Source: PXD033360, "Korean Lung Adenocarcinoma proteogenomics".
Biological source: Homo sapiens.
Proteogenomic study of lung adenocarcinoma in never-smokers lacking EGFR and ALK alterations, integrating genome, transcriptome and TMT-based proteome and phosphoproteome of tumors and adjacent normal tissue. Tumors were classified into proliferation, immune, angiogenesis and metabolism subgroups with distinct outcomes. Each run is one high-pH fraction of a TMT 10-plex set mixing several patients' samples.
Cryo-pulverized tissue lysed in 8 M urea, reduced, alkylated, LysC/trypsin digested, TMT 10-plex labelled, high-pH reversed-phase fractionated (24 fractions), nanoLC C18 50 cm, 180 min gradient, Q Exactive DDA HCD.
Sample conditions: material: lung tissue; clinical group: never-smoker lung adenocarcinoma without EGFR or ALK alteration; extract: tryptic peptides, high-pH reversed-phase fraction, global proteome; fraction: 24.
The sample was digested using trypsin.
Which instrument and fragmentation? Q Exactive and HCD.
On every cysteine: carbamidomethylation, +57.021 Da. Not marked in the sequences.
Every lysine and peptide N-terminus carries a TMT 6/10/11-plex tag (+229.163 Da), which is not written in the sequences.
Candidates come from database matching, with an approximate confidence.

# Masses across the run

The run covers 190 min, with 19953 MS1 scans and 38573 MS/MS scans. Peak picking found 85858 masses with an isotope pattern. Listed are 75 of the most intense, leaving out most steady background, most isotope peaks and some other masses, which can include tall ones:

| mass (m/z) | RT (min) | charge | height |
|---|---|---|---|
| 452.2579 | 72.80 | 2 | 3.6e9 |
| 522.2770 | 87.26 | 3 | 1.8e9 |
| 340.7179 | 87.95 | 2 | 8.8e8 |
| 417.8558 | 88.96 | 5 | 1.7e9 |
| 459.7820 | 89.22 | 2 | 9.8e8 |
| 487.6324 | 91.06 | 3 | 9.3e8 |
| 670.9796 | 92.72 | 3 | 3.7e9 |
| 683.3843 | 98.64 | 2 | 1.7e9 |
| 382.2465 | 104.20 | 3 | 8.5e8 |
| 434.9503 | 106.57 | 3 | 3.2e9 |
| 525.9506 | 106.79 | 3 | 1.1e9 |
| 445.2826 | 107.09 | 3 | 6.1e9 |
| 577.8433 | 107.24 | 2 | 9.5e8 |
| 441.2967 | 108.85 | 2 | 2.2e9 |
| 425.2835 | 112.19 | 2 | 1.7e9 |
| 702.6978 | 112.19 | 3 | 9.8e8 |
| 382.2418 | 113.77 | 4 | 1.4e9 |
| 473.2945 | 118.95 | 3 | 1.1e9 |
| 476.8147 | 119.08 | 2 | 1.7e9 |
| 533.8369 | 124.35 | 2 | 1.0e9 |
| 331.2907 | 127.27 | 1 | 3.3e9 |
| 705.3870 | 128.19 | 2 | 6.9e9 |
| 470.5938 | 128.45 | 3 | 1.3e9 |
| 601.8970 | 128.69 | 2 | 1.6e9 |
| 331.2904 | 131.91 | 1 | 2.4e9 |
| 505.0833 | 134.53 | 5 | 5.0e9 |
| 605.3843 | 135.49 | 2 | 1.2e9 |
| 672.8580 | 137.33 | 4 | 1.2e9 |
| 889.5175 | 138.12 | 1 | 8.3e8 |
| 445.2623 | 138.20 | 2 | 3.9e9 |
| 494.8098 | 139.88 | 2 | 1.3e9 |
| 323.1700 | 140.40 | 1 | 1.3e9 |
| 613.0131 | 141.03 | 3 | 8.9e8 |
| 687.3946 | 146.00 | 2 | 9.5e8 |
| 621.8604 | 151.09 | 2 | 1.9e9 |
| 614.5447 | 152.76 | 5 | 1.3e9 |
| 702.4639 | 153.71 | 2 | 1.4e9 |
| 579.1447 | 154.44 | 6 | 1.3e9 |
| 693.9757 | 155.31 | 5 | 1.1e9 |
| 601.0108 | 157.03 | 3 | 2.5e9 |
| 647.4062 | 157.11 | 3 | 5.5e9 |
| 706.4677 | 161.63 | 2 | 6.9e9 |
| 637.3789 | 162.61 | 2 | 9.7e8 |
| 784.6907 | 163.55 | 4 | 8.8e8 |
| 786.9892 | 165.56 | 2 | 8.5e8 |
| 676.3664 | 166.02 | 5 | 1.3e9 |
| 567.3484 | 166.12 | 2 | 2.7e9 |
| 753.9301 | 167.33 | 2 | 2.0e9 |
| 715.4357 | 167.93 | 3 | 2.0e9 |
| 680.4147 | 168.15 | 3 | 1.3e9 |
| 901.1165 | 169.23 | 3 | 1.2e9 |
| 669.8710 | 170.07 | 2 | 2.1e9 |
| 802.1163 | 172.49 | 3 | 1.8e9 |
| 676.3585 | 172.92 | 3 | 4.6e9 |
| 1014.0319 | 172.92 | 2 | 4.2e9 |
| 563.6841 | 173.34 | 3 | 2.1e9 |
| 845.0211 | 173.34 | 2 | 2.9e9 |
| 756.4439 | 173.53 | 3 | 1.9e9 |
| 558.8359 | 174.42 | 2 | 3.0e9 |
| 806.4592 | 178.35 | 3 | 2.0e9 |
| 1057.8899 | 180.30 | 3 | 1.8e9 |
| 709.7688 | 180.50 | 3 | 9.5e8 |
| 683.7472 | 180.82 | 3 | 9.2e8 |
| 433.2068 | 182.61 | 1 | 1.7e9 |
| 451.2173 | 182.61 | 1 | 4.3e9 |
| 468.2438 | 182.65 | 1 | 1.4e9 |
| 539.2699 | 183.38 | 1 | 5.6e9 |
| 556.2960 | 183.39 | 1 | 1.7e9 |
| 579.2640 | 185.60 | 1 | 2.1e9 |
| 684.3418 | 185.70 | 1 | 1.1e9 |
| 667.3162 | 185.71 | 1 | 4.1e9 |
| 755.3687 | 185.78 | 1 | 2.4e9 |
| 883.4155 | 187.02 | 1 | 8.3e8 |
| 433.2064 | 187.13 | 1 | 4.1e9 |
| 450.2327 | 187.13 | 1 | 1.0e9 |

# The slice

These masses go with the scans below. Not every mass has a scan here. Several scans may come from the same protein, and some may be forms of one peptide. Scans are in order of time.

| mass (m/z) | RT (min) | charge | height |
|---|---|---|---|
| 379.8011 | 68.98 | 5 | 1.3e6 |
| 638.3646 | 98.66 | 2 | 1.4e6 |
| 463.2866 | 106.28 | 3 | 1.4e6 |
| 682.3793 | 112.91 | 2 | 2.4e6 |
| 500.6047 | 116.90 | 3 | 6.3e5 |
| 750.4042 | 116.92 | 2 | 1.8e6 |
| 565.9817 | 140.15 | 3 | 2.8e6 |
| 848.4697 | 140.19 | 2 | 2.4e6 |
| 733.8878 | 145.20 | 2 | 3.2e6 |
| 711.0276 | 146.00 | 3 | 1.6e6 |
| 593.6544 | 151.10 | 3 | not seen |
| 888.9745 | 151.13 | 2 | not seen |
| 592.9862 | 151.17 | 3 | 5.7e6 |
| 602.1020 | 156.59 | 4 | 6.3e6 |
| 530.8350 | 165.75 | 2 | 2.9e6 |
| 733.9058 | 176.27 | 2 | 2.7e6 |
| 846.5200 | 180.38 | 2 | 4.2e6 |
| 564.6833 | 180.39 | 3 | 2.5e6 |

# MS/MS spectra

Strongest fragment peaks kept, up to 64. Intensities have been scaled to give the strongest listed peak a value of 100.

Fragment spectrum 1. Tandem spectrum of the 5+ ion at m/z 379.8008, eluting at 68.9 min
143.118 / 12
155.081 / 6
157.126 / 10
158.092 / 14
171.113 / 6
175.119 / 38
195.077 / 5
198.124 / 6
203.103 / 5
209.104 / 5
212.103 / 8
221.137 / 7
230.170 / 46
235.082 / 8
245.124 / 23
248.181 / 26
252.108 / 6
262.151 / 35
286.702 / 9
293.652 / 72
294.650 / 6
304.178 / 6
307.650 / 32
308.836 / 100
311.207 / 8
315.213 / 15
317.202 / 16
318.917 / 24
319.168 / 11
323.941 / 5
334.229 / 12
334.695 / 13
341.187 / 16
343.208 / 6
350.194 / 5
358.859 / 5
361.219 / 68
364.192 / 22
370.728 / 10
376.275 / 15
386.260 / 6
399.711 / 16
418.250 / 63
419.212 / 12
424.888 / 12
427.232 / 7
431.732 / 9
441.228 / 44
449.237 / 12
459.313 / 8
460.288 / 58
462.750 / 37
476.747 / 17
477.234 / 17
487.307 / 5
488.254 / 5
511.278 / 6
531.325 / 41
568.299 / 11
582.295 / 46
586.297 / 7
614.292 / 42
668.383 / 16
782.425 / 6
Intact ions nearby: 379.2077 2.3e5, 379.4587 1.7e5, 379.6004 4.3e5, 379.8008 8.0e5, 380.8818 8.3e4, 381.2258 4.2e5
Peak identities: 175.119: y1 +R; 262.151: y2 +S; 361.219: y3 +V; 460.288: y4 +V; 531.325: y5 +A; 668.383: y6 +H; 334.695: y6²⁺; 782.425: y7 +N; 317.202: b1 +S; 477.234: b2 +C; 614.292: b3 +H; 307.650: b3²⁺; 364.192: b4²⁺ +L; 399.711: b5²⁺ +A; 158.092: y1-NH3; 245.124: y2-NH3; 343.208: y3-H2O; 431.732: y8-NH3²⁺; 449.237: a2; 586.297: a3; 230.170: intact tag
Proposed sequence: SCHLAM(+15.99)APNHAVVSR
Reliability: 85%
Close rivals: SCHLAMAP(+15.99)NHAVVSR, probability 5%

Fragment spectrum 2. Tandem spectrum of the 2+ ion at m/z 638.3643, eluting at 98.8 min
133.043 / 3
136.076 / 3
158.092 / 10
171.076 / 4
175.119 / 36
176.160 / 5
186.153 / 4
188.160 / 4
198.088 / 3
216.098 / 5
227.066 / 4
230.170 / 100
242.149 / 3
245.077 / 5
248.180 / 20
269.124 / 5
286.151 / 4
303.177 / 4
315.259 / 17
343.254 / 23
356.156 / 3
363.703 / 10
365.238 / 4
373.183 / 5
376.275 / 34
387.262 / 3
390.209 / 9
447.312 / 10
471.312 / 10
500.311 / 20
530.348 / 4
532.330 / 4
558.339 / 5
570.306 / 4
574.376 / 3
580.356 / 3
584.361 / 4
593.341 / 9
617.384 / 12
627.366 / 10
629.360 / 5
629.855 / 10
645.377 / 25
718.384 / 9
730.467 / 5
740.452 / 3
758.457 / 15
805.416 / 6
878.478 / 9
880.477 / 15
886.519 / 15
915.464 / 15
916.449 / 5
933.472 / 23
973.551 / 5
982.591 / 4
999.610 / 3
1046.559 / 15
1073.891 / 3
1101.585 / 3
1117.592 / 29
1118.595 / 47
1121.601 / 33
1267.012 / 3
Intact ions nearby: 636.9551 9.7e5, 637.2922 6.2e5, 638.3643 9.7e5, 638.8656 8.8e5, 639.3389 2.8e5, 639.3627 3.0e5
Peak identities: 175.119: y1 +R; 303.177: y2 +Q; 390.209: y3 +S; 718.384: y6 +SLQ; 805.416: y7 +S; 933.472: y8 +Q; 343.254: b1 +L; 471.312: b2 +Q; 558.339: b3 +S; 645.377: b4 +S; 758.457: b5 +L; 886.519: b6 +Q; 973.551: b7 +S; 158.092: y1-NH3; 286.151: y2-NH3; 373.183: y3-NH3; 915.464: y8-H2O; 916.449: y8-NH3; 627.366: b4-H2O; 740.452: b5-H2O; 315.259: a1; 530.348: a3; 617.384: a4; 730.467: a5; 629.360: parent-H2O²⁺; 629.855: parent-NH3²⁺; 230.170: intact tag
Proposed sequence: LQSSLQSQR
Reliability: 99%
Close rivals: nothing close

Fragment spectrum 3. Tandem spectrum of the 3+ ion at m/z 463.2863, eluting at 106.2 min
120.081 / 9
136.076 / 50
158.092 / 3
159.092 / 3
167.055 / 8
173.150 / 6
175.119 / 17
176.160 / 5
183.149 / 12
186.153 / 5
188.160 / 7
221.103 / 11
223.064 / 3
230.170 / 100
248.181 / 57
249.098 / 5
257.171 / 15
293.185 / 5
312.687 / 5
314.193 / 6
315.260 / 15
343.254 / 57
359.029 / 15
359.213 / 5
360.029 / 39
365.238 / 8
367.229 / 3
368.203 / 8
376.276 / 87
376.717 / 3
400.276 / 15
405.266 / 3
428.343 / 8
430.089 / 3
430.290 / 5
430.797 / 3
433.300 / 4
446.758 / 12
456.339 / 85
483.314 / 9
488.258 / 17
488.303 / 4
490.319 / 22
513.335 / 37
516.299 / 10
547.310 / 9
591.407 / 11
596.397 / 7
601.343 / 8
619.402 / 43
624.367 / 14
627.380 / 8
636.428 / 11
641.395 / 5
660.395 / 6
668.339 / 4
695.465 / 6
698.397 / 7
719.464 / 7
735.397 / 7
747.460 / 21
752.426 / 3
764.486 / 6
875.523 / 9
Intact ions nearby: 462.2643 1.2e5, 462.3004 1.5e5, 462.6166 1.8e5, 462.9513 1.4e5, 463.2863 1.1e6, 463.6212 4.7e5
Peak identities: 376.276: y1 +K; 513.335: y2 +H; 257.171: y2²⁺; 641.395: y3 +Q; 343.254: b1 +L; 456.339: b2 +L; 619.402: b3 +Y; 747.460: b4 +Q; 875.523: b5 +Q; 624.367: y3-NH3; 312.687: y3-NH3²⁺; 752.426: y4-NH3; 376.717: y4-NH3²⁺; 315.260: a1; 428.343: a2; 591.407: a3; 719.464: a4; 136.076: immonium Y; 230.170: intact tag
Proposed sequence: LLYQQHK
Reliability: 98%
Close rivals: nothing close

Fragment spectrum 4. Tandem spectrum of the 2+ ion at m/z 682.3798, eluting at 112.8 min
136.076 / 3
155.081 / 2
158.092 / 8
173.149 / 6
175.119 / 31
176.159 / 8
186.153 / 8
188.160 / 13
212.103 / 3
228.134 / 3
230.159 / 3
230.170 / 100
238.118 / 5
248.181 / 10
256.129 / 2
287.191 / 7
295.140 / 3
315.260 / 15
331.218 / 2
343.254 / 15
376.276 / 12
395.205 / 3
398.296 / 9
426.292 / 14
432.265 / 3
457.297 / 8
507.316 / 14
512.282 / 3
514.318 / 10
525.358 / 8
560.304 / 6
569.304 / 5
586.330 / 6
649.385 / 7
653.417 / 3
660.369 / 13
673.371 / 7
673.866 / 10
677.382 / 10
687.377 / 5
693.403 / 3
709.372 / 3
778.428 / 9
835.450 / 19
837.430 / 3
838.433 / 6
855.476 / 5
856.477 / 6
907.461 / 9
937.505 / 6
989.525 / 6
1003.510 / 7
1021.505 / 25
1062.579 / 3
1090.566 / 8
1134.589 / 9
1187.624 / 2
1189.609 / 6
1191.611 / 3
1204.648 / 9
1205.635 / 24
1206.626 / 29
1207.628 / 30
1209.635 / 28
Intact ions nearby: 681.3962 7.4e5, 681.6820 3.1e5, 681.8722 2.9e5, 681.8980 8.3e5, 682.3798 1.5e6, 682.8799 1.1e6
Peak identities: 175.119: y1 +R; 586.330: y6; 687.377: y7 +T; 907.461: y9 +GY; 1021.505: y10 +N; 343.254: b1 +I; 457.297: b2 +N; 514.318: b3 +G; 677.382: b4 +Y; 778.428: b5 +T; 835.450: b6 +G; 989.525: b8 +PG; 1090.566: b9 +T; 158.092: y1-NH3; 512.282: y5-NH3; 569.304: y6-NH3; 315.260: a1; 649.385: a4; 1062.579: a9; 673.371: parent-H2O²⁺; 673.866: parent-NH3²⁺; 212.103: int GPG; 238.118: int TGP-H2O; 256.129: int TGP; 136.076: immonium Y; 230.170: intact tag
Proposed sequence: INGYTGPGTVR
Reliability: 99%
Close rivals: nothing close

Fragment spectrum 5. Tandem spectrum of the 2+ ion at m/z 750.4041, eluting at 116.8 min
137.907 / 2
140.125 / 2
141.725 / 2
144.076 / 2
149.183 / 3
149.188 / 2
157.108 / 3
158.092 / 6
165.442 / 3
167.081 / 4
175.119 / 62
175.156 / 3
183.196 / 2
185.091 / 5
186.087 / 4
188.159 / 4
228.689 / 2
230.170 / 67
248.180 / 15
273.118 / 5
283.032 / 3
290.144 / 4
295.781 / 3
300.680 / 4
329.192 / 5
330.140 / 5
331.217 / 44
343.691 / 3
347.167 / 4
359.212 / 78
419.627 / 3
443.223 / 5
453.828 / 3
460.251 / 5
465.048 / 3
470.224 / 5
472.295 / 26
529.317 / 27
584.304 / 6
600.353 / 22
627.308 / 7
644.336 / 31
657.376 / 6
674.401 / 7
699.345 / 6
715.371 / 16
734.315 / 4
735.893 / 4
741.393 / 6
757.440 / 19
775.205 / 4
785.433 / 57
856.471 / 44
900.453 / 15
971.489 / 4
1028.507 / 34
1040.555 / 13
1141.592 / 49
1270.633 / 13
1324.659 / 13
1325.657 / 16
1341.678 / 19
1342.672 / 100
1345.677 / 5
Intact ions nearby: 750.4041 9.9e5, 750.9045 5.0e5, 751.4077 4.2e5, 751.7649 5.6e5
Peak identities: 175.119: y1 +R; 290.144: y2 +D; 347.167: y3 +G; 460.251: y4 +L; 644.336: y6 +PS; 715.371: y7 +A; 900.453: y9 +GQ; 971.489: y10 +A; 1028.507: y11 +G; 1141.592: y12 +L; 359.212: b1 +E; 472.295: b2 +L; 529.317: b3 +G; 600.353: b4 +A; 657.376: b5 +G; 785.433: b6 +Q; 856.471: b7 +A; 1040.555: b9 +PS; 157.108: y1-H2O; 158.092: y1-NH3; 273.118: y2-NH3; 330.140: y3-NH3; 443.223: y4-NH3; 627.308: y6-NH3; 331.217: a1; 757.440: a6; 741.393: parent-H2O²⁺; 167.081: int PS-H2O; 185.091: int PS; 186.087: int GQ; 470.224: int PSLGD; 230.170: intact tag
Proposed sequence: ELGAGQAPSLGDR
Reliability: 99%
Close rivals: nothing close

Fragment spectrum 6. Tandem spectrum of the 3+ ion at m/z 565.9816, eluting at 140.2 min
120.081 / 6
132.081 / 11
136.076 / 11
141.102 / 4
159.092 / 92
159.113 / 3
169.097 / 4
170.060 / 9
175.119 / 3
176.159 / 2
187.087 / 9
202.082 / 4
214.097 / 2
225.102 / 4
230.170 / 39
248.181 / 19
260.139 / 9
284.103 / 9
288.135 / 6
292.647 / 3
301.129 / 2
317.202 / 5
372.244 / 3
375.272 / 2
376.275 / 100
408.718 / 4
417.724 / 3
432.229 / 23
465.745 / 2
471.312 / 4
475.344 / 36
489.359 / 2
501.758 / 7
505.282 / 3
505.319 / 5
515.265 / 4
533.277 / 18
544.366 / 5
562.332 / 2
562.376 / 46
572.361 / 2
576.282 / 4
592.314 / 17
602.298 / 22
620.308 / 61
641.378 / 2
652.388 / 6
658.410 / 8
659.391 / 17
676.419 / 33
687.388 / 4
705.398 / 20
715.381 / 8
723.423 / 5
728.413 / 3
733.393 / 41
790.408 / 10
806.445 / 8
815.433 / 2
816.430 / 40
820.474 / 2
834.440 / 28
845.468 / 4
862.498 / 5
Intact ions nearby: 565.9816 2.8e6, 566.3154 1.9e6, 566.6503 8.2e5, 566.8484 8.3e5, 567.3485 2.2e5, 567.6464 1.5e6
Peak identities: 376.275: y1 +K; 475.344: y2 +V; 562.376: y3 +S; 676.419: y4 +N; 862.498: y5 +W; 317.202: b1 +S; 432.229: b2 +D; 533.277: b3 +T; 620.308: b4 +S; 733.393: b5 +L; 834.440: b6 +T; 544.366: y3-H2O; 658.410: y4-H2O; 659.391: y4-NH3; 845.468: y5-NH3; 515.265: b3-H2O; 602.298: b4-H2O; 715.381: b5-H2O; 816.430: b6-H2O; 505.282: a3; 592.314: a4; 705.398: a5; 806.445: a6; 202.082: int NS; 260.139: int TW-CO; 288.135: int TW; 301.129: int WN; 159.092: immonium W; 230.170: intact tag
Proposed sequence: SDTSLTWNSVK
Reliability: 99%
Close rivals: nothing close

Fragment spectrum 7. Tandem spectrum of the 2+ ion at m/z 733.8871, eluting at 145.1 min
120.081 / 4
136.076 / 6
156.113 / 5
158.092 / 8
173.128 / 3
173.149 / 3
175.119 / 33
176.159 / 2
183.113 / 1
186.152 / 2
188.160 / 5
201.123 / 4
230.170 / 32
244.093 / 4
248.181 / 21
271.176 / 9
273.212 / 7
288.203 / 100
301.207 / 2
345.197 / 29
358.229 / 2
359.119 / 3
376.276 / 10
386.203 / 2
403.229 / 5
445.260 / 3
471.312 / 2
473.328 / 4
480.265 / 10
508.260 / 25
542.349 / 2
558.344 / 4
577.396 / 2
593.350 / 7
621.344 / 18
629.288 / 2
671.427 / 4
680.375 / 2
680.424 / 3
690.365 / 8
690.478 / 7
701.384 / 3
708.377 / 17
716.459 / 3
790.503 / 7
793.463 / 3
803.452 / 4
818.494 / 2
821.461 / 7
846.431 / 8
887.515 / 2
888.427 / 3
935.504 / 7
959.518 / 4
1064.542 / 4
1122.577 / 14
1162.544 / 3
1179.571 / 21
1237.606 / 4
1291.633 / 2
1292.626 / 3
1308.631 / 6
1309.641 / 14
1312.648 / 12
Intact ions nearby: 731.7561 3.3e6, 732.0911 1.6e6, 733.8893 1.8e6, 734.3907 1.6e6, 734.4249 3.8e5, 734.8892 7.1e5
Peak identities: 175.119: y1 +R; 288.203: y2 +L; 403.229: y3 +D; 846.431: y7; 959.518: y8 +I; 480.265: y8²⁺; 1122.577: y9 +Y; 345.197: b1 +D; 508.260: b2 +Y; 621.344: b3 +I; 708.377: b4 +S; 821.461: b5 +L; 935.504: b6 +N; 1064.542: b7 +E; 1179.571: b8 +D; 158.092: y1-NH3; 271.176: y2-NH3; 386.203: y3-NH3; 629.288: y5-NH3; 690.365: b4-H2O; 803.452: b5-H2O; 1162.544: b8-NH3; 593.350: a3; 793.463: a5; 173.128: int IS-CO; 183.113: int IS-H2O; 201.123: int IS; 244.093: int NE; 359.119: int NED; 136.076: immonium Y; 230.170: intact tag
Proposed sequence: DYISLNEDLR
Reliability: 99%
Close rivals: nothing close

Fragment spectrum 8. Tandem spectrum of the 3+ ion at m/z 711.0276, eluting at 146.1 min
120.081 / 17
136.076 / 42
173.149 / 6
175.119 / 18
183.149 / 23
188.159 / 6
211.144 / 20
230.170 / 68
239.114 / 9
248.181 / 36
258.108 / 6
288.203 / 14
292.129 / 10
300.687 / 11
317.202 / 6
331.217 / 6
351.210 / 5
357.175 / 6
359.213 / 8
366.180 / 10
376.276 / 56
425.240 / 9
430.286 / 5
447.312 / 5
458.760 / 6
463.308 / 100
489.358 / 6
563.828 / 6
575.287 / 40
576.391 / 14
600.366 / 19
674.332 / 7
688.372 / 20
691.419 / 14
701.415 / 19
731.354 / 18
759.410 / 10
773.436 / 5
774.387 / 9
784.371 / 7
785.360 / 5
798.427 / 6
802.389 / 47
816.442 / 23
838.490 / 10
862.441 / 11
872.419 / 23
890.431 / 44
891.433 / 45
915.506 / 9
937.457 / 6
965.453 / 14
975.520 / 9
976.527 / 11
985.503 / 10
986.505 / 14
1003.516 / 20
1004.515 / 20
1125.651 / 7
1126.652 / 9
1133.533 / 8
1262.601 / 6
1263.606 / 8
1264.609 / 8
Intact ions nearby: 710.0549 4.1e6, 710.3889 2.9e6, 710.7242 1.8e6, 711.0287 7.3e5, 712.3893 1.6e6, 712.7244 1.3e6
Peak identities: 376.276: y1 +K; 463.308: y2 +S; 576.391: y3 +I; 691.419: y4 +D; 838.490: y5 +F; 674.332: b4; 731.354: b5 +G; 802.389: b6 +A; 965.453: b7 +Y; 784.371: b6-H2O; 785.360: b6-NH3; 317.202: a1; 937.457: a7; 292.129: int GAY; 120.081: immonium F; 136.076: immonium Y; 230.170: intact tag
Proposed sequence: DNSQGAYQEAFDISK
Reliability: 99%
Close rivals: nothing close

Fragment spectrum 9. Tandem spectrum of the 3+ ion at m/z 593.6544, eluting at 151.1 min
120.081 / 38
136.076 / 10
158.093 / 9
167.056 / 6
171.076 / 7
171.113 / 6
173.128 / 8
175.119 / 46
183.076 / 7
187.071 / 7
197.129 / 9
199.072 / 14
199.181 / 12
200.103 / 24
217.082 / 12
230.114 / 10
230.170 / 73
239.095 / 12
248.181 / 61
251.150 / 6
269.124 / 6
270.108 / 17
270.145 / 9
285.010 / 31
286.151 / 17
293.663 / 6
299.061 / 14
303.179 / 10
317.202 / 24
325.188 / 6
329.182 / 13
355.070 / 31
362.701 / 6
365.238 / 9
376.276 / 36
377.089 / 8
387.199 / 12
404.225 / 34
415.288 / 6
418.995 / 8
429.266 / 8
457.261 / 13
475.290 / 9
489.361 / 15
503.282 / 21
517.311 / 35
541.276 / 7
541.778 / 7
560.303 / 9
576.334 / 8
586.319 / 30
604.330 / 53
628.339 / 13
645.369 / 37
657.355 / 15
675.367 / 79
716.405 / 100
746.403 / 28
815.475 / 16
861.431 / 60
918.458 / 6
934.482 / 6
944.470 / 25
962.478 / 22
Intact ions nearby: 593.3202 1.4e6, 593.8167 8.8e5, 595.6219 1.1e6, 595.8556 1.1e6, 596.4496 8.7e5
Peak identities: 175.119: y1 +R; 303.179: y2 +Q; 404.225: y3 +T; 517.311: y4 +I; 645.369: y5 +Q; 716.405: y6 +A; 815.475: y7 +V; 317.202: b1 +S; 503.282: b2 +W; 604.330: b3 +T; 675.367: b4 +A; 746.403: b5 +A; 861.431: b6 +D; 962.478: b7 +T; 158.093: y1-NH3; 286.151: y2-NH3; 387.199: y3-NH3; 628.339: y5-NH3; 586.319: b3-H2O; 657.355: b4-H2O; 944.470: b7-H2O; 475.290: a2; 576.334: a3; 934.482: a7; 171.113: int VA; 187.071: int AD; 199.072: int DT-H2O; 200.103: int AQ; 217.082: int DT; 230.114: int TQ; 230.170: intact tag
Proposed sequence: SWTAADTVAQITQR as its M+2 isotope
Reliability: 99%
Close rivals: nothing close

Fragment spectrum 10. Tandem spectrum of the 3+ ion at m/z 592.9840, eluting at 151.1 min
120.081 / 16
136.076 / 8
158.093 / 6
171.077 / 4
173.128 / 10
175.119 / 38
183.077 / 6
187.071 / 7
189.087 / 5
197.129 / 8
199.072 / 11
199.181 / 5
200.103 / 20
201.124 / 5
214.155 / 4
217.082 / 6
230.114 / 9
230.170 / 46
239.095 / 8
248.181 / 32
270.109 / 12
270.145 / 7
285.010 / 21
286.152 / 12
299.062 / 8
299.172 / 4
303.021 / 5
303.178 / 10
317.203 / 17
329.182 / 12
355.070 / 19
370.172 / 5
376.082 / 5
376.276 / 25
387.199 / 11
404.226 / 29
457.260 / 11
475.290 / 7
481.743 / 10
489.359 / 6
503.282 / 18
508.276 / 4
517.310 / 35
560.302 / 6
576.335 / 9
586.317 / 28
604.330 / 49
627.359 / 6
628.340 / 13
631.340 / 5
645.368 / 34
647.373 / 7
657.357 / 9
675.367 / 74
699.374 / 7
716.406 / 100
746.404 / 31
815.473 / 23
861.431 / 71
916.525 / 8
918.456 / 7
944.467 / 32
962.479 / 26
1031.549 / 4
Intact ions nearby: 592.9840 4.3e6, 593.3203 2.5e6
Peak identities: 175.119: y1 +R; 303.178: y2 +Q; 404.226: y3 +T; 517.310: y4 +I; 645.368: y5 +Q; 716.406: y6 +A; 815.473: y7 +V; 916.525: y8 +T; 1031.549: y9 +D; 317.203: b1 +S; 503.282: b2 +W; 604.330: b3 +T; 675.367: b4 +A; 746.404: b5 +A; 861.431: b6 +D; 962.479: b7 +T; 158.093: y1-NH3; 286.152: y2-NH3; 387.199: y3-NH3; 627.359: y5-H2O; 628.340: y5-NH3; 699.374: y6-NH3; 586.317: b3-H2O; 657.357: b4-H2O; 944.467: b7-H2O; 475.290: a2; 576.335: a3; 647.373: a4; 173.128: int TV-CO; 187.071: int AD; 189.087: int DT-CO; 199.072: int DT-H2O; 200.103: int AQ; 201.124: int TV; 217.082: int DT; 230.114: int TQ; 299.172: int VAQ; 230.170: intact tag
Proposed sequence: SWTAADTVAQITQR
Reliability: 99%
Close rivals: nothing close

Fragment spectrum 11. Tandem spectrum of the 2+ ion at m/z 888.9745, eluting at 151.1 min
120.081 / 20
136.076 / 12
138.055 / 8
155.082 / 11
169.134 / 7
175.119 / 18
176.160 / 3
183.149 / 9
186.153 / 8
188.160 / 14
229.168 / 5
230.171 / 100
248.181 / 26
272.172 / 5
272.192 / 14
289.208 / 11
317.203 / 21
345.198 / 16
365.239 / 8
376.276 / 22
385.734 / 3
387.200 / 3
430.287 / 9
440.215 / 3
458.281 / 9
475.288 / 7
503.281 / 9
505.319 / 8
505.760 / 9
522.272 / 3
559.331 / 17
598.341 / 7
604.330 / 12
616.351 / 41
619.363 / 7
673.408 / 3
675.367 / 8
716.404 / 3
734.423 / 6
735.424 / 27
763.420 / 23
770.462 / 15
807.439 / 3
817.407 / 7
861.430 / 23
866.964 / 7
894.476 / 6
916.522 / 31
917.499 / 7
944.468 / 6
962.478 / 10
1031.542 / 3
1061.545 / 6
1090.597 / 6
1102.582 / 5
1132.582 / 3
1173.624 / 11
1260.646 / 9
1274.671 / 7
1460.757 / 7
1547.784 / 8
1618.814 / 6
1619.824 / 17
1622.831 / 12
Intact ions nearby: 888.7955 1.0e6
Same neutral mass as scan 10, in a different charge state and at about the same time. Shared peaks include scan 10's b3, b4, b6, b7, y1, y6, y8 and y9.
Peak identities: 175.119: y1 +R; 716.404: y6; 916.522: y8 +TV; 1031.542: y9 +D; 1102.582: y10 +A; 1173.624: y11 +A; 1274.671: y12 +T; 1460.757: y13 +W; 317.203: b1 +S; 503.281: b2 +W; 604.330: b3 +T; 675.367: b4 +A; 861.430: b6 +AD; 962.478: b7 +T; 1061.545: b8 +V; 1132.582: b9 +A; 1260.646: b10 +Q; 387.200: y3-NH3; 944.468: b7-H2O; 289.208: a1; 475.288: a2; 230.171: intact tag
Proposed sequence: SWTAADTVAQITQR
Reliability: 99%
Close rivals: nothing close

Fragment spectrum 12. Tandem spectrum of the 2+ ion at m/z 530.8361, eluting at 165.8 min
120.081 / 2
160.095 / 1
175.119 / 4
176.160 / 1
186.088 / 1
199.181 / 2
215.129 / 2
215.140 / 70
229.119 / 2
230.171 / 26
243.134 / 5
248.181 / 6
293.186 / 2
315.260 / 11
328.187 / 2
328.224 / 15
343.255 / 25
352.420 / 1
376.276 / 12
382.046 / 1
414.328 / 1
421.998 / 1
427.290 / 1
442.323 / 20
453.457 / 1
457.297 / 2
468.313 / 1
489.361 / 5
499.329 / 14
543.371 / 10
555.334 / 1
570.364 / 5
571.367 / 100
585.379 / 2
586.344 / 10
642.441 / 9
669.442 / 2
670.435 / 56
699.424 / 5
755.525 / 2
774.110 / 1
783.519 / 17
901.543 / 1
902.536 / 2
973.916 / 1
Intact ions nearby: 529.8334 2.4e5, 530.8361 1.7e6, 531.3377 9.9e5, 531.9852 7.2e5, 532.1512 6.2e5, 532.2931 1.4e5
Peak identities: no assignments
Proposed sequence: not identified

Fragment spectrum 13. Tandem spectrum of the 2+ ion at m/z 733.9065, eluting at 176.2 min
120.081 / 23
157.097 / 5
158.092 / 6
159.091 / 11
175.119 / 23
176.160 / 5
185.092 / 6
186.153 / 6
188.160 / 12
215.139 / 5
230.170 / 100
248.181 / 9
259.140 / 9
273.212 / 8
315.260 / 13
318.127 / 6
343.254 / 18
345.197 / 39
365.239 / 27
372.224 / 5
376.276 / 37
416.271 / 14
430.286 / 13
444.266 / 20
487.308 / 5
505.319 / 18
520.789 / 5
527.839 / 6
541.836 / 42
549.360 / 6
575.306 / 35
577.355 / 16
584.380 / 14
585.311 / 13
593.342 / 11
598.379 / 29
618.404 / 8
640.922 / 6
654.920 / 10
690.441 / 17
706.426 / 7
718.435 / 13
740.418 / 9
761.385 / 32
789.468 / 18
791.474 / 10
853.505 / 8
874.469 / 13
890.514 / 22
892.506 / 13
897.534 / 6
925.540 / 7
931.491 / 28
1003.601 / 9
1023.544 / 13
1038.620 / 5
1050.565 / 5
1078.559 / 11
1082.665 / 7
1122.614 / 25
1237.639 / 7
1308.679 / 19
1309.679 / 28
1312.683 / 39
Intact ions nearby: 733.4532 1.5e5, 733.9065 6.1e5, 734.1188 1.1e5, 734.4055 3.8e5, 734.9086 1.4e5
Peak identities: 175.119: y1 +R; 593.342: y5; 706.426: y6 +I; 892.506: y7 +W; 1023.544: y8 +M; 1122.614: y9 +V; 345.197: b1 +D; 444.266: b2 +V; 575.306: b3 +M; 761.385: b4 +W; 874.469: b5 +I; 931.491: b6 +G; 1078.559: b7 +F; 158.092: y1-NH3; 259.140: y2-NH3; 372.224: y3-NH3; 416.271: a2; 1050.565: a7; 120.081: immonium F; 159.091: immonium W; 230.170: intact tag
Proposed sequence: DVMWIGFLTR
Reliability: 99%
Close rivals: nothing close

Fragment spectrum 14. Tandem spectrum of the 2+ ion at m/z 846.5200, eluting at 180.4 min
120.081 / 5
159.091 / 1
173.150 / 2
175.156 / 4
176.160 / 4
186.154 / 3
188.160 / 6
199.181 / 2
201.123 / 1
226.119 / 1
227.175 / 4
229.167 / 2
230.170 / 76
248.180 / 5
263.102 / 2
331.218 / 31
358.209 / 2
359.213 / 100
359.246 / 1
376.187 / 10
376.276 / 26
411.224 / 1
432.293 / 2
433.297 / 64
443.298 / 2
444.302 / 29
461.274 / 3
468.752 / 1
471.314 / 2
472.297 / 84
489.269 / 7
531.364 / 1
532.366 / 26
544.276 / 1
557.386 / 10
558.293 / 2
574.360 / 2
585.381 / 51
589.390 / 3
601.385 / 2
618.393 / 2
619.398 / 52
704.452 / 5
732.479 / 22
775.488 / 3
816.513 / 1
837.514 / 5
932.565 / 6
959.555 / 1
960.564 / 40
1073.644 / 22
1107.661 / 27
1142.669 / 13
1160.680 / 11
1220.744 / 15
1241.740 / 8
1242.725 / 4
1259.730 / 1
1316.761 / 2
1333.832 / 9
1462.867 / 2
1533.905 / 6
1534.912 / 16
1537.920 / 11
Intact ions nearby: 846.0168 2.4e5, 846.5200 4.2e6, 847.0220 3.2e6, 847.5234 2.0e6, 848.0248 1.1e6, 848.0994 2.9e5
Peak identities: 376.276: y1 +K; 433.297: y2 +G; 532.366: y3 +V; 619.398: y4 +S; 732.479: y5 +L; 1107.661: y8 +FDL; 1220.744: y9 +I; 1333.832: y10 +I; 359.213: b1 +E; 472.297: b2 +I; 585.381: b3 +I; 960.564: b6 +FDL; 1073.644: b7 +L; 1160.680: b8 +S; 1316.761: b10 +VG; 359.246: y1-NH3; 601.385: y4-H2O; 1142.669: b8-H2O; 1241.740: b9-H2O; 331.218: a1; 444.302: a2; 557.386: a3; 932.565: a6; 837.514: parent-H2O²⁺; 199.181: int II-CO; 201.123: int LS; 227.175: int II; 263.102: int FD; 376.187: int IFD; 489.269: int IIFD; 120.081: immonium F; 230.170: intact tag
Proposed sequence: EIIFDLLSVGK
Reliability: 99%
Close rivals: nothing close

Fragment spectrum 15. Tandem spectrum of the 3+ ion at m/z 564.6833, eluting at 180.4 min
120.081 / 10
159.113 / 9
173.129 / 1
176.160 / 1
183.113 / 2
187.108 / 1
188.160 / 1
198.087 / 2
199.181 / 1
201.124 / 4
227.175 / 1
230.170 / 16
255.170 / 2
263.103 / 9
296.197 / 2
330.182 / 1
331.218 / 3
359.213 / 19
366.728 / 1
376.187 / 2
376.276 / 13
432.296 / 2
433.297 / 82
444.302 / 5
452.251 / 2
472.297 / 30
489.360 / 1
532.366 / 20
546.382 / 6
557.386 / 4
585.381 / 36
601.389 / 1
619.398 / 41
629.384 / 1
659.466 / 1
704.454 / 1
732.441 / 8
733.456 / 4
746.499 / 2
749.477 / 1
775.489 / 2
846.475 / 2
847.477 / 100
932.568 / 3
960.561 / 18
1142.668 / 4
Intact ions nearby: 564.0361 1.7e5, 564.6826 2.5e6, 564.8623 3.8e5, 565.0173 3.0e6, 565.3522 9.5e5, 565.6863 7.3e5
Same neutral mass as scan 14, at another charge and at about the same time. Shared peaks include scan 14's b1, b2, b3, b6, y1, y2, y3 and y4.
Peak identities: 376.276: y1 +K; 433.297: y2 +G; 532.366: y3 +V; 619.398: y4 +S; 359.213: b1 +E; 472.297: b2 +I; 585.381: b3 +I; 847.477: b5 +FD; 960.561: b6 +L; 601.389: y4-H2O; 1142.668: b8-H2O; 331.218: a1; 444.302: a2; 557.386: a3; 932.568: a6; 159.113: int SV-CO; 173.129: int LS-CO; 183.113: int LS-H2O; 187.108: int SV; 199.181: int II-CO; 201.124: int LS; 227.175: int II; 263.103: int FD; 376.187: int IFD; 120.081: immonium F; 230.170: intact tag
Proposed sequence: EIIFDLLSVGK
Reliability: 99%
Close rivals: nothing close

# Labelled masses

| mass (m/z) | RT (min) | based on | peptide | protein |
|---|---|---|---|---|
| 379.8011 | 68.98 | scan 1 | SCHLAM(+15.99)APNHAVVSR (site uncertain) | LTF |
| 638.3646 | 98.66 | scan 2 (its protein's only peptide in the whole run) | LQSSLQSQR | BRD1 (rests on one peptide) |
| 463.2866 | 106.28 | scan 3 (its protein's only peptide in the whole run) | LLYQQHK | EPG5 (rests on one peptide) |
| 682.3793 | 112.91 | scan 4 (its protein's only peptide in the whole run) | INGYTGPGTVR | RELA (rests on one peptide) |
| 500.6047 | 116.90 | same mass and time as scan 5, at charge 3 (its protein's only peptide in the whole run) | ELGAGQAPSLGDR | CYP2S1 (rests on one peptide) |
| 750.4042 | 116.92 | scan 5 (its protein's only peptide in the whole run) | ELGAGQAPSLGDR | CYP2S1 (rests on one peptide) |
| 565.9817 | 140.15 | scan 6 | SDTSLTWNSVK | LTF |
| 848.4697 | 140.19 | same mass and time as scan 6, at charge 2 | SDTSLTWNSVK | LTF |
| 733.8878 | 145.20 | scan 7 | DYISLNEDLR | HLA-F |
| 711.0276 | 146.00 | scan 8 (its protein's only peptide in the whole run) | DNSQGAYQEAFDISK | YWHAQ (rests on one peptide) |
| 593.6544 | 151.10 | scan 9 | SWTAADTVAQITQR as its M+2 isotope | HLA-F |
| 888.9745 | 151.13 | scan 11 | SWTAADTVAQITQR | HLA-F |
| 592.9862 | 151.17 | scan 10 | SWTAADTVAQITQR | HLA-F |
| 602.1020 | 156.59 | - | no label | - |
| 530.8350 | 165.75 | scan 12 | no label | - |
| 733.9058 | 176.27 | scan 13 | DVMWIGFLTR | ASAH1 |
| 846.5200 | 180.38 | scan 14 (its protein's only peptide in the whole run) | EIIFDLLSVGK | FRYL (rests on one peptide) |
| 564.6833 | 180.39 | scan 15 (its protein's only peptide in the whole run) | EIIFDLLSVGK | FRYL (rests on one peptide) |

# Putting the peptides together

- Scans 1 and 6: 2 peptides of Lactotransferrin (LTF, P02788). These scans cover residues 463-473 and 607-621 of its 710 residues.
- Scans 7, 9, 10 and 11: 2 peptides of HLA class I histocompatibility antigen, alpha chain F (HLA-F, P30511). These scans cover residues 143-166 of its 346 residues.